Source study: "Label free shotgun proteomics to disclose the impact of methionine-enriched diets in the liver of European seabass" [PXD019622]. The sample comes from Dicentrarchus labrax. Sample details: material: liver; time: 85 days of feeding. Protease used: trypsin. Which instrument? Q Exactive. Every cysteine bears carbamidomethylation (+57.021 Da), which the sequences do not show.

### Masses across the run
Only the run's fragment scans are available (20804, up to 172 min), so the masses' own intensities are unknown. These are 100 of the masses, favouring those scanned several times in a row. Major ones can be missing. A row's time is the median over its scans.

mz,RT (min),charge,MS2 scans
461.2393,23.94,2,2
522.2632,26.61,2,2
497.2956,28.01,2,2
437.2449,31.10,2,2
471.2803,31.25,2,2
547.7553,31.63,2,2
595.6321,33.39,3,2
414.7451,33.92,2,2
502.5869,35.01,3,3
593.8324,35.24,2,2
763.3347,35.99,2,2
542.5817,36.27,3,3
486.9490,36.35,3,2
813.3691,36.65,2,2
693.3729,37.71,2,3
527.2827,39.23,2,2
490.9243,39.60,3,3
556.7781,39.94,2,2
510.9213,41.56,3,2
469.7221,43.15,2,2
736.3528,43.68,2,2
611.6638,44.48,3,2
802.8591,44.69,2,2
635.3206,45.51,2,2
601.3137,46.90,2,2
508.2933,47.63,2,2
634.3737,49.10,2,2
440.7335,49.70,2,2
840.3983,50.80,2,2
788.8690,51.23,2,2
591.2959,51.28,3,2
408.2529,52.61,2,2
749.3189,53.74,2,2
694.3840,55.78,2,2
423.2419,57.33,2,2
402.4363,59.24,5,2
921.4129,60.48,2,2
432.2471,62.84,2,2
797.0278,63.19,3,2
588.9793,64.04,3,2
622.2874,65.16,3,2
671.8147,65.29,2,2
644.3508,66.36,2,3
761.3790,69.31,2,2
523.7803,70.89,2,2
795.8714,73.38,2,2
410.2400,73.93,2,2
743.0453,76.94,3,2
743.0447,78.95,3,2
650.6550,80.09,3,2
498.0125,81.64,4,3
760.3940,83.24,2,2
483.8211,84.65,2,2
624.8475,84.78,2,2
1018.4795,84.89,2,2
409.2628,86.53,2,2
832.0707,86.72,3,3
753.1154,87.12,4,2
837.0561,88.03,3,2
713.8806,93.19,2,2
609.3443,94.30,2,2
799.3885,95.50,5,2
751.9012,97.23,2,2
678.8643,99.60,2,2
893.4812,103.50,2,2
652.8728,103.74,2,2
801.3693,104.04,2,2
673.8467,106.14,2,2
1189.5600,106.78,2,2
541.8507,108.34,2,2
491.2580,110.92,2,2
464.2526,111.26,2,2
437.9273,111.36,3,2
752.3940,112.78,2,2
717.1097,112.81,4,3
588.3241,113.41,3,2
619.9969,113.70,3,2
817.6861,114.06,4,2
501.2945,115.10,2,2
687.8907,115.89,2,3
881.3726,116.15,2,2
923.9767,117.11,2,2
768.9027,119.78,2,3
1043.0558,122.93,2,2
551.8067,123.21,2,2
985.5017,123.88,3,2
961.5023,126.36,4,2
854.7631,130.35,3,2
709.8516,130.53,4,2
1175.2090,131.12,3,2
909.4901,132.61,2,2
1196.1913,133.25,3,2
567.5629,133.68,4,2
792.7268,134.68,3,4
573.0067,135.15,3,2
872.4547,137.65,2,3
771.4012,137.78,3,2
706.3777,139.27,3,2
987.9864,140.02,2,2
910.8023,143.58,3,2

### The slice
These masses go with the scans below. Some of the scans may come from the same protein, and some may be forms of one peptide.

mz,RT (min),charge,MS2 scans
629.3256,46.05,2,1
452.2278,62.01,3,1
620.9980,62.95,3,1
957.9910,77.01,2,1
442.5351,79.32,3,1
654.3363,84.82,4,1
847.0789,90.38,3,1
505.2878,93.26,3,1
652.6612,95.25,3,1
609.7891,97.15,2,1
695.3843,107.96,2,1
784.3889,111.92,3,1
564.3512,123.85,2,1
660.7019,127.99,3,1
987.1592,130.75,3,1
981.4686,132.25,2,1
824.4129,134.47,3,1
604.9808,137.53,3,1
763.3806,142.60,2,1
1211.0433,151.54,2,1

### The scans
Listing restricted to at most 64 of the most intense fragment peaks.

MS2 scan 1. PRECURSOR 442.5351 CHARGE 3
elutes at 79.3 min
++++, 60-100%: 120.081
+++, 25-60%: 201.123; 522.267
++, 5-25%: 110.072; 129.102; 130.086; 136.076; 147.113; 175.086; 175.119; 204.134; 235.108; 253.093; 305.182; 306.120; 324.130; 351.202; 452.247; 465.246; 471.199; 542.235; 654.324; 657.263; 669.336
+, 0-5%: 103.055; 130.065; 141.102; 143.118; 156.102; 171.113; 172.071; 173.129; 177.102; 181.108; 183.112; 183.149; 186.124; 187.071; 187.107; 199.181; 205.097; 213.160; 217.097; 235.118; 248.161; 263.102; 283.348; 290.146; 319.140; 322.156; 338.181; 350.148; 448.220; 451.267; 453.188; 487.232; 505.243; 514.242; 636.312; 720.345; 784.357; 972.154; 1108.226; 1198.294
ID: HDAFADFGNFGK, 99%
Protein: Clathrin interactor 1a (clint1a, A0A8C4DP94)
Fragment assignments: 147.113 y1, 204.134 y2, 351.202 y3, 465.246 y4, 522.267 y5, 669.336 y6, 784.357 y7, 253.093 b2, 324.130 b3, 471.199 b4, 542.235 b5, 657.263 b6, 129.102 y1-18, 130.086 y1-17, 186.124 y2-18, 187.107 y2-17, 448.220 y4-17, 505.243 y5-17, 306.120 b3-18, 453.188 b4-18, 514.242 a5, 172.071 int GN, 177.102 int FG-28, 187.071 int DA, 205.097 int FG, 235.108 int DF-28, 263.102 int DF, 319.140 int FGN, 110.072 Imm-H, 120.081 Imm-F

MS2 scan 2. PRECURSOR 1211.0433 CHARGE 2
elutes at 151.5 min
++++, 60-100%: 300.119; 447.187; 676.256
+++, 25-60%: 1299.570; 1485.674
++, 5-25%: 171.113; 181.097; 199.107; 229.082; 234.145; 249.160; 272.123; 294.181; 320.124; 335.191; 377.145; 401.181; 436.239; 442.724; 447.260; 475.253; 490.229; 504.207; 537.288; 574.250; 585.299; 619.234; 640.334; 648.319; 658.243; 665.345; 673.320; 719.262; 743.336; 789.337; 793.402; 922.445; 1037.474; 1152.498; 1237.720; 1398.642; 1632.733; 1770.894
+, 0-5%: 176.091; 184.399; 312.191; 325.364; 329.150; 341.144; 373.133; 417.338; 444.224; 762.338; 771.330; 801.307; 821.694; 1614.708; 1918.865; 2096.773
ID: (ac)-ADAFGDGLFSVFDDEQQTTTSK, 99%
Protein: Exosome RNA helicase MTR4 (mtrex, A0A8P4GQZ8)
Fragment assignments: 234.145 y2, 335.191 y3, 436.239 y4, 537.288 y5, 665.345 y6, 793.402 y7, 922.445 y8, 1037.474 y9, 1152.498 y10, 1299.570 y11, 1398.642 y12, 1485.674 y13, 743.336 y13^2, 1632.733 y14, 229.082 b2, 300.119 b3, 447.187 b4, 504.207 b5, 619.234 b6, 676.256 b7, 789.337 b8, 648.319 y6-17, 1614.708 y14-18, 658.243 b7-18, 771.330 b8-18, 272.123 a3, 171.113 int GL, 320.124 int FGD, 373.133 int DEQ, 377.145 int FGDG, 447.260 int LFSV

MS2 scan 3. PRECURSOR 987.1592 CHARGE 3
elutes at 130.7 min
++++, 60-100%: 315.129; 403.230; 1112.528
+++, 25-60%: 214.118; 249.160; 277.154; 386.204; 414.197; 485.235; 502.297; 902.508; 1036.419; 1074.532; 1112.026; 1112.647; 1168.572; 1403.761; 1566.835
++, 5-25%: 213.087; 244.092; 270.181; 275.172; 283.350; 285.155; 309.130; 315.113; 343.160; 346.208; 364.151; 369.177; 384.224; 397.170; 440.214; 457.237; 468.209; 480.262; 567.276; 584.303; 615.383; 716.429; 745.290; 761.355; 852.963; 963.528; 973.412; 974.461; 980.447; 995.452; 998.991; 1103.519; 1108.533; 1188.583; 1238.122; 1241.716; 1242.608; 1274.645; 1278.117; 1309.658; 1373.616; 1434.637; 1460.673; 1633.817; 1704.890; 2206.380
ID: unassigned

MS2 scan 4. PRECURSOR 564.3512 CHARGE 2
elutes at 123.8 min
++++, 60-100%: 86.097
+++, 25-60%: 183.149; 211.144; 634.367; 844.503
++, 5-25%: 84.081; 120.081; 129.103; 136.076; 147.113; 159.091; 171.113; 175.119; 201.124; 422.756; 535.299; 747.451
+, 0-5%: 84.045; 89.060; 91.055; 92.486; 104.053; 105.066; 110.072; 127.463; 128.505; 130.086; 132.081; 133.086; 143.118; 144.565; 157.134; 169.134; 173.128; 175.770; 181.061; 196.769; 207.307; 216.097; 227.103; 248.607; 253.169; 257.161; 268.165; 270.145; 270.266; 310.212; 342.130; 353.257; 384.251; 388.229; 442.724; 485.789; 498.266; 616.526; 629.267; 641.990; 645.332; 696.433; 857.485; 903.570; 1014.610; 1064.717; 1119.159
ID: LGLPLVFNVR, 99%
Protein: UDP-glucuronosyltransferase (LOC127376571, A0A8P4K1H8)
Fragment assignments: 175.119 y1, 388.229 y3, 535.299 y4, 634.367 y5, 747.451 y6, 844.503 y7, 422.756 y7^2, 1014.610 y9, 171.113 b2, 257.161 y2-17, 143.118 a2, 183.149 int LP-28, 211.144 int LP, 268.165 int GLP, 310.212 int PLV, 86.097 Imm-L/I, 120.081 Imm-F

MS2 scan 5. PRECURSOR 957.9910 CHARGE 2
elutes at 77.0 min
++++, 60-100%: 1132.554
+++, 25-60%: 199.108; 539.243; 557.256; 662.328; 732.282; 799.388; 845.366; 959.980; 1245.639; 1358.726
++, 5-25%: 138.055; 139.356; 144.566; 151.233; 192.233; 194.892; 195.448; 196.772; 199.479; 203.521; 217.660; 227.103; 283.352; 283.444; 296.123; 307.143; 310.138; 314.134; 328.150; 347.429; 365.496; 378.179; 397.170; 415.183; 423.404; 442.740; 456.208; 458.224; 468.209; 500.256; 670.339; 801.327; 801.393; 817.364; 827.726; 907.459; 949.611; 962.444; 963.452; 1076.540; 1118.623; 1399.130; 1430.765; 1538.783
ID: TPESAALIGLYHGQVACK, 99%
Protein: Trifunctional enzyme subunit alpha, mitochondrial (A0A8C4H9J1)
Fragment assignments: 307.143 y2, 378.179 y3, 662.328 y6, 799.388 y7, 962.444 y8, 1132.554 y10, 1245.639 y11, 1358.726 y12, 907.459 y17^2, 199.108 b2, 328.150 b3, 415.183 b4, 557.256 b6, 670.339 b7, 310.138 b3-18, 397.170 b4-18, 468.209 b5-18, 539.243 b6-18, 227.103 int PE, 296.123 int PES-18, 314.134 int PES, 456.208 int PESAA, 963.452 y8 isotope

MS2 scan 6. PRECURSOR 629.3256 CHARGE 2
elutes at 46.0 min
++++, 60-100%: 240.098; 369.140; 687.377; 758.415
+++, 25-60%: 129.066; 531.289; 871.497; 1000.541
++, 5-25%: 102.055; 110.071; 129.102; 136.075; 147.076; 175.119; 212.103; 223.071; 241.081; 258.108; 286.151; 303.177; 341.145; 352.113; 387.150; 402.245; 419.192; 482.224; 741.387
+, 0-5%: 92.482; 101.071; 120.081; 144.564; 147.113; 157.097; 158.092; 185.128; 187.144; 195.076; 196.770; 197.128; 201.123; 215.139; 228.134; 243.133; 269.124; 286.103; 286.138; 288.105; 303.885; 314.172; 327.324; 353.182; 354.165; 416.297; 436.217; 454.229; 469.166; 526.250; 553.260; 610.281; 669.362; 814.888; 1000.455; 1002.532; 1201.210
ID: EQELAGVEVQR, 99%
Protein: Epidermal growth factor receptor kinase substrate 8-like protein 1 (eps8a, A0A8P4G399)
Fragment assignments: 175.119 y1, 303.177 y2, 402.245 y3, 531.289 y4, 687.377 y6, 758.415 y7, 871.497 y8, 1000.541 y9, 258.108 b2, 387.150 b3, 158.092 y1-17, 286.151 y2-17, 669.362 y6-18, 741.387 y7-17, 240.098 b2-18, 241.081 b2-17, 369.140 b3-18, 482.224 b4-18, 553.260 b5-18, 610.281 b6-18, 102.055 a1, 129.066 int AG, 129.102 int GV-28, 157.097 int GV, 185.128 int LA, 215.139 int EL-28, 228.134 int VQ, 243.133 int EL, 286.138 int GVE, 314.172 int ELA, 101.071 Imm-Q

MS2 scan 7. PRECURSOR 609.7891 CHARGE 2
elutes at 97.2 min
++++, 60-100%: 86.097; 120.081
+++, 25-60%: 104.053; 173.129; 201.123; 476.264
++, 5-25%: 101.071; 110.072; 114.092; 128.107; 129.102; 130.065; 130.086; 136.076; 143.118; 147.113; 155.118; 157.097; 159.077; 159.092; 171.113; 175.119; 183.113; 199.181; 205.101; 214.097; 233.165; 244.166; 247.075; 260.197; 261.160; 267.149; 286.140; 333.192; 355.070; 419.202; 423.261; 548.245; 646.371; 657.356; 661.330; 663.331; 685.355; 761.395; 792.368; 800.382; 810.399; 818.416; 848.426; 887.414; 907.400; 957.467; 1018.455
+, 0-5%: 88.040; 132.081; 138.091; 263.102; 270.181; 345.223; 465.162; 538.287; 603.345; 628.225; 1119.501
ID: VTMSDFDYLK, 99%
Protein: non-specific serine/threonine protein kinase (A0A8P4KN27)
Fragment assignments: 147.113 y1, 260.197 y2, 423.261 y3, 538.287 y4, 685.355 y5, 800.382 y6, 887.414 y7, 1018.455 y8, 1119.501 y9, 201.123 b2, 129.102 y1-18, 130.086 y1-17, 183.113 b2-18, 173.129 a2, 263.102 int DF, 465.162 int SDFD, 86.097 Imm-L/I, 88.040 Imm-D, 104.053 Imm-M, 120.081 Imm-F, 136.076 Imm-Y

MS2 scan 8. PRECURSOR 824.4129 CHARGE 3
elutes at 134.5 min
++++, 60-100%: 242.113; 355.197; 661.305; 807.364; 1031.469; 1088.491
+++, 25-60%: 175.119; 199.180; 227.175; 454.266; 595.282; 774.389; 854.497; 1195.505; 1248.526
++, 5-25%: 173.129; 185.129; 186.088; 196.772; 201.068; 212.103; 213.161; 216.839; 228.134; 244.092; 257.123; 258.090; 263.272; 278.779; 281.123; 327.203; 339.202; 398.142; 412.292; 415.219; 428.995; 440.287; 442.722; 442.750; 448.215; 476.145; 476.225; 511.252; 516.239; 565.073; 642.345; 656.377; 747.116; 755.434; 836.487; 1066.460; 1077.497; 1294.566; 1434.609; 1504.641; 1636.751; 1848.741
ID: ILSDVGGIVLANACGPCIGQWDR, 99%
Protein: Aconitate hydratase, mitochondrial (LOC127356333, A0A8C4EIJ2)
Fragment assignments: 175.119 y1, 476.225 y3, 661.305 y5, 774.389 y6, 1031.469 y8, 516.239 y8^2, 1088.491 y9, 1248.526 y10, 1504.641 y13, 227.175 b2, 642.345 b7, 755.434 b8, 854.497 b9, 836.487 b9-18, 199.180 a2, 185.129 int LA, 186.088 int AN, 213.161 int IV, 228.134 int GGI, 257.123 int ANA, 258.090 int PC, 327.203 int VGGI, 415.219 int LSDV

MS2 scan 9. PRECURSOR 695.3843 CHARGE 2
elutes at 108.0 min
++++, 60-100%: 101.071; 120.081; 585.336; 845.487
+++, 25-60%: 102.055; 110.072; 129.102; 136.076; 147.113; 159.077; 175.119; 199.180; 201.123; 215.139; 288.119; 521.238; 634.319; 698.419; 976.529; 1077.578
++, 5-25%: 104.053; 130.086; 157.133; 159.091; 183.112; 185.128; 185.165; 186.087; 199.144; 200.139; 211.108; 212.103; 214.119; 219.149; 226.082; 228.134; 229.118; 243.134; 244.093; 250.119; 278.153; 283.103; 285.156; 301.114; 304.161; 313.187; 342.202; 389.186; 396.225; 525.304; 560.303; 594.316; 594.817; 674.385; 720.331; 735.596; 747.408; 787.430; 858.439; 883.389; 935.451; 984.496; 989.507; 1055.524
ID: LAQTMFLPLAER, 99%
Protein: N-alpha-acetyltransferase 25, NatB auxiliary subunit (naa25, A0A8P4KFQ0)
Fragment assignments: 175.119 y1, 304.161 y2, 585.336 y5, 698.419 y6, 845.487 y7, 976.529 y8, 1077.578 y9, 185.128 b2, 313.187 b3, 594.316 y10-18^2, 396.225 b4-18, 157.133 a2, 101.071 Imm-Q, 102.055 Imm-E, 104.053 Imm-M, 120.081 Imm-F, 594.817 y10-18^2 isotope

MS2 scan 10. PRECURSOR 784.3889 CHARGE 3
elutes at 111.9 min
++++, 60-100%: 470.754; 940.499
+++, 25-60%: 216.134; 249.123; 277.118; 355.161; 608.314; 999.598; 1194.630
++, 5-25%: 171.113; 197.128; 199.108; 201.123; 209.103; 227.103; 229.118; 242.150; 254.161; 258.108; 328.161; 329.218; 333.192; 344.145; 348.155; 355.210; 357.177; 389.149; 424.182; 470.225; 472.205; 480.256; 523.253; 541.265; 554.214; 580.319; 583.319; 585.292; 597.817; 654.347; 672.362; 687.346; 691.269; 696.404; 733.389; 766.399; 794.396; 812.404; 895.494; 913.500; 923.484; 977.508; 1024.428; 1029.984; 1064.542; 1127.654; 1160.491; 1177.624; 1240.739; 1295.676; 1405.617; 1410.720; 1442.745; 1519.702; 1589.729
ID: FEAVYGNQFTPCQLLLDHAK, 90%
Protein: Trifunctional enzyme subunit alpha, mitochondrial (A0A8C4H9J1)
Fragment assignments: 355.210 y3, 583.319 y5, 696.404 y6, 1194.630 y10, 597.817 y10^2, 1295.676 y11, 1442.745 y12, 277.118 b2, 348.155 b3, 201.123 y2-17, 249.123 a2

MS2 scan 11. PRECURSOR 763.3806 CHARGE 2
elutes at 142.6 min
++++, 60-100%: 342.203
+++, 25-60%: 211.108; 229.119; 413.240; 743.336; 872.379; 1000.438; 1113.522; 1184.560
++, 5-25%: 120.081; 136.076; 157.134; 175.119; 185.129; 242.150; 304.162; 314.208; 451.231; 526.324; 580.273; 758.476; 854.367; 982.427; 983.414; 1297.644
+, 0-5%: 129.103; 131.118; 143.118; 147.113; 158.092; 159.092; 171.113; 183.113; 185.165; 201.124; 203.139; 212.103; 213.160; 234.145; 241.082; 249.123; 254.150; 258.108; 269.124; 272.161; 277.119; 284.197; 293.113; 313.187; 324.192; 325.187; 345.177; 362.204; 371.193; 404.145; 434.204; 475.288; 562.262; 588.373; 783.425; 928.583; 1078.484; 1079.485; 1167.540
ID: (ac)-SVLALQEYEFER, 99%
Protein: Elongation of very long chain fatty acids protein 6 (ELOVL6, A0A8P4K4W4)
Fragment assignments: 175.119 y1, 304.162 y2, 451.231 y3, 580.273 y4, 743.336 y5, 872.379 y6, 1000.438 y7, 1113.522 y8, 1184.560 y9, 1297.644 y10, 229.119 b2, 342.203 b3, 413.240 b4, 526.324 b5, 783.425 b7, 158.092 y1-17, 434.204 y3-17, 562.262 y4-18, 854.367 y6-18, 982.427 y7-18, 983.414 y7-17, 1167.540 y9-17, 211.108 b2-18, 324.192 b3-18, 201.124 a2, 314.208 a3, 157.134 int LA-28, 185.129 int LA, 185.165 int VL-28, 213.160 int VL, 242.150 int LQ, 249.123 int EF-28, 258.108 int QE, 277.119 int EF, 284.197 int VLA, 293.113 int EY, 313.187 int ALQ, 371.193 int LQE, 120.081 Imm-F, 136.076 Imm-Y

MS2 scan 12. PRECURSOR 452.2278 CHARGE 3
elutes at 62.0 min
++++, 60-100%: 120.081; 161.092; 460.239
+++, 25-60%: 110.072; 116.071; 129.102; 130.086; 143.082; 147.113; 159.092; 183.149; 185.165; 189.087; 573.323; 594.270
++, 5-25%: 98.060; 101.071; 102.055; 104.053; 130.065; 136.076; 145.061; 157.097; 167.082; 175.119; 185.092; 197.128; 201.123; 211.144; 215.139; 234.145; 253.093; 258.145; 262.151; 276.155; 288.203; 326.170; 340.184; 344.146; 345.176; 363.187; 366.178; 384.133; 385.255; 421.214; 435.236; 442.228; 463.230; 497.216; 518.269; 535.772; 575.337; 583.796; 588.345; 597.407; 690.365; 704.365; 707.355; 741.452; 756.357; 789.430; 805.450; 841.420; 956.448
ID: TSPLDHMLPSEK, 99%
Protein: Sulfurtransferase (LOC127354484, A0A8P4KQJ4)
Fragment assignments: 147.113 y1, 276.155 y2, 363.187 y3, 460.239 y4, 573.323 y5, 704.365 y6, 841.420 y7, 421.214 y7^2, 956.448 y8, 583.796 y10^2, 189.087 b2, 129.102 y1-18, 130.086 y1-17, 345.176 y3-18, 442.228 y4-18, 161.092 a2, 258.145 a3, 326.170 int PLD, 366.178 int LDH, 384.133 int DHM, 463.230 int PLDH, 497.216 int LDHM, 594.270 int PLDHM, 707.355 int PLDHML, 102.055 Imm-E, 104.053 Imm-M, 110.072 Imm-H

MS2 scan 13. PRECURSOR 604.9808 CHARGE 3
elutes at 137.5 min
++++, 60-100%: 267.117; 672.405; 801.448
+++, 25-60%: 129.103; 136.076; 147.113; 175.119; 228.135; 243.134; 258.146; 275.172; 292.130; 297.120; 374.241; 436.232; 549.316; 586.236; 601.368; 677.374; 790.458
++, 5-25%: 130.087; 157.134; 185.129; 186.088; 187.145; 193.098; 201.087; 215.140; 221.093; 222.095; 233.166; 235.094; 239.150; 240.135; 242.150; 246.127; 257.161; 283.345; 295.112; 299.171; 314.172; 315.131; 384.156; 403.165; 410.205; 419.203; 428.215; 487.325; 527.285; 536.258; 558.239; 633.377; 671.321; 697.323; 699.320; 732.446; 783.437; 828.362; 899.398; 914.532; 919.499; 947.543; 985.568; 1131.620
ID: MYYGALEAIEANLVQK, 99%
Protein: alpha-1,2-Mannosidase (A0A8C4E4G3)
Fragment assignments: 147.113 y1, 275.172 y2, 374.241 y3, 487.325 y4, 601.368 y5, 672.405 y6, 801.448 y7, 914.532 y8, 985.568 y9, 295.112 b2, 586.236 b5, 699.320 b6, 828.362 b7, 899.398 b8, 129.103 y1-18, 130.087 y1-17, 257.161 y2-18, 258.146 y2-17, 783.437 y7-18, 267.117 a2, 558.239 a5, 671.321 a6, 157.134 int AL-28, 185.129 int AL, 186.088 int AN, 193.098 int YG-28, 201.087 int EA, 215.140 int LE-28, 221.093 int YG, 228.135 int NL, 242.150 int GAL, 243.134 int LE, 292.130 int YGA, 297.120 int EAN-18, 299.171 int ANL, 314.172 int ALE, 315.131 int EAN, 384.156 int YYG, 428.215 int IEAN, 136.076 Imm-Y

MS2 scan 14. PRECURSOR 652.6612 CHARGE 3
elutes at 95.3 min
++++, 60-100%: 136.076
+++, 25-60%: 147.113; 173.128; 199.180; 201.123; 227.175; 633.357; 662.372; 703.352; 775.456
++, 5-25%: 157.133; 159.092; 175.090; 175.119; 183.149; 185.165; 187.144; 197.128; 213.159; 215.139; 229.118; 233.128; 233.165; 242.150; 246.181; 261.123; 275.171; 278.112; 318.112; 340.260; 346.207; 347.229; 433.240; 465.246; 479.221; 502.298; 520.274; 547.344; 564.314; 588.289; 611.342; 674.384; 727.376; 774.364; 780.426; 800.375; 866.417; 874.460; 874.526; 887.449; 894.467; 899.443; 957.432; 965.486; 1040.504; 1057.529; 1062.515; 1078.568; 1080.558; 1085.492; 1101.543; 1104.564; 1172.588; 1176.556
ID: AKEVNEEVYNFLSSAGAK, 99%
Protein: a variant or close relative of Aconitate hydratase, mitochondrial (LOC127356333, A0A8C4EIJ2)
Fragment assignments: 147.113 y1, 275.171 y3, 346.207 y4, 433.240 y5, 520.274 y6, 633.357 y7, 780.426 y8, 894.467 y9, 1057.529 y10, 800.375 b7, 899.443 b8, 1062.515 b9, 1176.556 b10, 201.123 y2-17, 1040.504 y10-17, 136.076 Imm-Y

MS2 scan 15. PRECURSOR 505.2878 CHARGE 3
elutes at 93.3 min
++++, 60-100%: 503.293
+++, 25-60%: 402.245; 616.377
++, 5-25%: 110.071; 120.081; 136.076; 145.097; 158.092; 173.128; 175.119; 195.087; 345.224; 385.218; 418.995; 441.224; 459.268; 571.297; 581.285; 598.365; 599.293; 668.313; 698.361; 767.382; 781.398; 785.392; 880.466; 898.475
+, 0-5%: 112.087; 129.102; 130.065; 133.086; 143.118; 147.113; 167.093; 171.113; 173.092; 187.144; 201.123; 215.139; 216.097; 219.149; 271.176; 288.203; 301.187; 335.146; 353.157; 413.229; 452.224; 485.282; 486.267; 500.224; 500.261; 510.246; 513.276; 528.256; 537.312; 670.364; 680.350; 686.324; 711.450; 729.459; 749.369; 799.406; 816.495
ID: VFGHSAVSLLTGGLR, 99%
Protein: Sulfurtransferase (LOC127354484, A0A8P4KQJ4)
Fragment assignments: 175.119 y1, 288.203 y2, 345.224 y3, 402.245 y4, 503.293 y5, 616.377 y6, 729.459 y7, 816.495 y8, 441.224 b4, 528.256 b5, 599.293 b6, 698.361 b7, 785.392 b8, 898.475 b9, 158.092 y1-17, 271.176 y2-17, 385.218 y4-17, 485.282 y5-18, 486.267 y5-17, 598.365 y6-18, 711.450 y7-18, 510.246 b5-18, 581.285 b6-18, 680.350 b7-18, 767.382 b8-18, 880.466 b9-18, 219.149 a2, 413.229 a4, 500.261 a5, 571.297 a6, 670.364 a7, 143.118 int AV-28, 167.093 int GH-28, 171.113 int AV, 173.128 int SL-28, 187.144 int LT-28, 195.087 int GH, 201.123 int SL, 215.139 int LT, 216.097 int TGG, 353.157 int GHSA, 110.071 Imm-H, 112.087 Imm-R-17, 120.081 Imm-F

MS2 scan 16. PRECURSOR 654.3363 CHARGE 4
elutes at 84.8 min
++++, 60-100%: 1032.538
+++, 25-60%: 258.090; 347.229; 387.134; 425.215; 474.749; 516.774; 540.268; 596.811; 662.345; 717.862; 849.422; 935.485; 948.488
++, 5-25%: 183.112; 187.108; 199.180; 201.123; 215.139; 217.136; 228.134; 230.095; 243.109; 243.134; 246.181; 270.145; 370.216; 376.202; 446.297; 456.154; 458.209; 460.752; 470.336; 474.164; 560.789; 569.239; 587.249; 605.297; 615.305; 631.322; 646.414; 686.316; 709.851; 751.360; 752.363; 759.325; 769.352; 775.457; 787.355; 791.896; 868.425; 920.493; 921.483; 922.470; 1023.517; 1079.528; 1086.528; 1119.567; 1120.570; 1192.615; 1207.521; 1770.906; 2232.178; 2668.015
ID: none found

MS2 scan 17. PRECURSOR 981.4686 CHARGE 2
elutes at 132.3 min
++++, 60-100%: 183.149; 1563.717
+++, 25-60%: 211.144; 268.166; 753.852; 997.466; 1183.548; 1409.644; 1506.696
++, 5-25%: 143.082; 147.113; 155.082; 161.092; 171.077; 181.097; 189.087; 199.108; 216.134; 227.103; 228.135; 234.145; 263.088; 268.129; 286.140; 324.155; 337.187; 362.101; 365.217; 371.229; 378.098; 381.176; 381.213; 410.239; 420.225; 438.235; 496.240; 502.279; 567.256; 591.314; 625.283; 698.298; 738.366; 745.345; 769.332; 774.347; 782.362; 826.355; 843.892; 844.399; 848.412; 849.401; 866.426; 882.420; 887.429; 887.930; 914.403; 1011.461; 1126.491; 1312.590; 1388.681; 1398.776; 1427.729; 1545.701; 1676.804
ID: STPIGPPEWMQLEDFSK, 99%
Protein: Retinol dehydrogenase 1 (rdh1, A0A8C4IL34)
Fragment assignments: 147.113 y1, 234.145 y2, 381.213 y3, 496.240 y4, 625.283 y5, 738.366 y6, 866.426 y7, 997.466 y8, 1183.548 y9, 1312.590 y10, 1409.644 y11, 1506.696 y12, 753.852 y12^2, 1563.717 y13, 782.362 y13^2, 1676.804 y14, 887.429 y15^2, 189.087 b2, 286.140 b3, 216.134 y2-18, 848.412 y7-18, 849.401 y7-17, 1545.701 y13-18, 171.077 b2-18, 268.129 b3-18, 438.235 b5-18, 161.092 a2, 155.082 int GP, 181.097 int TP-18, 183.149 int PI-28, 199.108 int TP, 211.144 int PI, 227.103 int PE, 268.166 int PIG, 324.155 int PPE, 365.217 int PIGP, 381.176 int GPPE, 591.314 int PIGPPE, 769.332 int PPEWMQ, 887.930 y15^2 isotope

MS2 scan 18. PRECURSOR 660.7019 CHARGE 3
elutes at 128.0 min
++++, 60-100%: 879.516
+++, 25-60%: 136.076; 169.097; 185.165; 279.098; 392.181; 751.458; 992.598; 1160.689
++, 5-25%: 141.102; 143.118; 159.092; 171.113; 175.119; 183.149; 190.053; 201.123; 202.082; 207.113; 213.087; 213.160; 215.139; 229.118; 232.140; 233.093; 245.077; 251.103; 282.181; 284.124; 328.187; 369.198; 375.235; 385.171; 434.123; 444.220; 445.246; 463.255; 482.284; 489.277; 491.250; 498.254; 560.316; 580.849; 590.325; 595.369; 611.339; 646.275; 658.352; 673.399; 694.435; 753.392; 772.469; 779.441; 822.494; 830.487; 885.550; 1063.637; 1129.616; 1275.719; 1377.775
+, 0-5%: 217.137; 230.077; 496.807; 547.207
ID: YDLVLTDPAIGAGVLLGHR, 99%
Protein: UDP-glucuronosyltransferase (LOC127376571, A0A8P4K1H8)
Fragment assignments: 175.119 y1, 369.198 y3, 482.284 y4, 595.369 y5, 694.435 y6, 751.458 y7, 822.494 y8, 879.516 y9, 992.598 y10, 496.807 y10^2, 1063.637 y11, 1160.689 y12, 580.849 y12^2, 1275.719 y13, 279.098 b2, 392.181 b3, 491.250 b4, 251.103 a2, 463.255 a4, 141.102 int PA-28, 143.118 int IG-28, 169.097 int PA, 171.113 int IG, 185.165 int LV-28, 201.123 int DL-28, 213.087 int DP, 213.160 int LV, 215.139 int LT, 229.118 int DL, 282.181 int PAI, 284.124 int DPA, 328.187 int DLV, 385.171 int TDPA, 136.076 Imm-Y

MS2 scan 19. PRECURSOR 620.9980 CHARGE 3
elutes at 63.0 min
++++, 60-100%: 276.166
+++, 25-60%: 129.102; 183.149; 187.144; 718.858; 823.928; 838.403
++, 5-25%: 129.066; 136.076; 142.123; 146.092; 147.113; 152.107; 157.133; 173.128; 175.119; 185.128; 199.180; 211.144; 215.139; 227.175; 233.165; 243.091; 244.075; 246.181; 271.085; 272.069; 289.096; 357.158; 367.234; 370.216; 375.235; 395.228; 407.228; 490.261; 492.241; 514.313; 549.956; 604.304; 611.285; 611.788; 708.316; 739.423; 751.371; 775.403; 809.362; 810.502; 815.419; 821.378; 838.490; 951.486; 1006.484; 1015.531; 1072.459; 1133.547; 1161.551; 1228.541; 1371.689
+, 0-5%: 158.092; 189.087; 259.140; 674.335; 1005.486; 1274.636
ID: LTPLFRPQVTSETDTR, 99%
Protein: a variant or close relative of non-specific serine/threonine protein kinase (A0A8P4KN27)
Fragment assignments: 175.119 y1, 276.166 y2, 492.241 y4, 708.316 y6, 809.362 y7, 1133.547 y10, 718.858 y12^2, 775.403 y13^2, 823.928 y14^2, 215.139 b2, 158.092 y1-17, 259.140 y2-17, 815.419 y14-17^2, 187.144 a2, 514.313 int PLFR, 739.423 int PLFRPQ

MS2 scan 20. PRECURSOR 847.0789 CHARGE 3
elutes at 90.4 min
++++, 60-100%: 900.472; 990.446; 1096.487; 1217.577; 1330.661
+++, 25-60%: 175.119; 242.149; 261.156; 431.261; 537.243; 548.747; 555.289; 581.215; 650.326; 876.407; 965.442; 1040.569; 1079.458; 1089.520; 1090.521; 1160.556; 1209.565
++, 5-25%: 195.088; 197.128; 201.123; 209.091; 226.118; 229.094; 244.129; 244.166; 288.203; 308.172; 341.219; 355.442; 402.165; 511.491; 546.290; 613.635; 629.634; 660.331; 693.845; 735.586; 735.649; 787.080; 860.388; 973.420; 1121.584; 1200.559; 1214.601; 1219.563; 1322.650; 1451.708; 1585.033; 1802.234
ID: GHLDNISNNMLIGAVNSENDGINK, 99%
Protein: a variant or close relative of Aconitate hydratase, mitochondrial (LOC127356333, A0A8C4EIJ2)
Fragment assignments: 261.156 y2, 431.261 y4, 546.290 y5, 660.331 y6, 876.407 y8, 990.446 y9, 1089.520 y10, 1160.556 y11, 1217.577 y12, 1330.661 y13, 195.088 b2, 308.172 b3, 537.243 b5, 650.326 b6, 965.442 b9, 1096.487 b10, 548.747 b10^2, 1209.565 b11, 1322.650 b12, 244.129 y2-17, 973.420 y9-17, 1200.559 y12-17, 1079.458 b10-17, 201.123 int IS, 229.094 int NN, 242.149 int IGA, 341.219 int IGAV, 1090.521 y10 isotope

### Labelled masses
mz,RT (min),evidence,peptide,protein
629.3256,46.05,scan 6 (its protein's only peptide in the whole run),EQELAGVEVQR,eps8a (rests on one peptide)
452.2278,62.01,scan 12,TSPLDHMLPSEK,Sulfurtransferase (A0A8P4KQJ4)
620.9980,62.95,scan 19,LTPLFRPQVTSETDTR,a variant or close relative of non-specific serine/threonine protein kinase (A0A8P4KN27)
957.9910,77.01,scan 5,TPESAALIGLYHGQVACK,"Trifunctional enzyme subunit alpha, mitochondrial (A0A8C4H9J1)"
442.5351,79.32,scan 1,HDAFADFGNFGK,clint1a
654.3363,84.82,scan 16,unknown,-
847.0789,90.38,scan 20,GHLDNISNNMLIGAVNSENDGINK,"a variant or close relative of Aconitate hydratase, mitochondrial (A0A8C4EIJ2)"
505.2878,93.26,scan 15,VFGHSAVSLLTGGLR,Sulfurtransferase (A0A8P4KQJ4)
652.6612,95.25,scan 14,AKEVNEEVYNFLSSAGAK,"a variant or close relative of Aconitate hydratase, mitochondrial (A0A8C4EIJ2)"
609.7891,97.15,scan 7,VTMSDFDYLK,non-specific serine/threonine protein kinase (A0A8P4KN27)
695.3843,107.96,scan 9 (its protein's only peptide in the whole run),LAQTMFLPLAER,naa25 (rests on one peptide)
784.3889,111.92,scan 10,FEAVYGNQFTPCQLLLDHAK,"Trifunctional enzyme subunit alpha, mitochondrial (A0A8C4H9J1)"
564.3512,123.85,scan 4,LGLPLVFNVR,UDP-glucuronosyltransferase (A0A8P4K1H8)
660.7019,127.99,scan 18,YDLVLTDPAIGAGVLLGHR,UDP-glucuronosyltransferase (A0A8P4K1H8)
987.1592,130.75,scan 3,unknown,-
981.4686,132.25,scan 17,STPIGPPEWMQLEDFSK,rdh1
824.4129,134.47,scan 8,ILSDVGGIVLANACGPCIGQWDR,"Aconitate hydratase, mitochondrial (A0A8C4EIJ2)"
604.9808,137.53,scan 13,MYYGALEAIEANLVQK,"alpha-1,2-Mannosidase (A0A8C4E4G3)"
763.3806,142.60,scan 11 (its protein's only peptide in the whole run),(ac)-SVLALQEYEFER,ELOVL6 (rests on one peptide)
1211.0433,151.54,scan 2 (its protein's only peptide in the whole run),(ac)-ADAFGDGLFSVFDDEQQTTTSK,mtrex (rests on one peptide)

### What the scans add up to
- Scans 4 and 18: 2 peptides of UDP-glucuronosyltransferase (LOC127376571, A0A8P4K1H8). These scans cover residues 145-173 of its 531 residues.
- Scans 5 and 10: 2 peptides of Trifunctional enzyme subunit alpha, mitochondrial (A0A8C4H9J1). These scans cover residues 314-331 and 717-736 of its 744 residues.
- Scans 7 and 19: 2 peptides of non-specific serine/threonine protein kinase (A0A8P4KN27) or of its close relatives.
- Scans 8, 14 and 20: 3 peptides of Aconitate hydratase, mitochondrial (LOC127356333, A0A8C4EIJ2) or of its close relatives.
- Scans 12 and 15: 2 peptides of Sulfurtransferase (LOC127354484, A0A8P4KQJ4). These scans cover residues 64-75 and 114-128 of its 292 residues.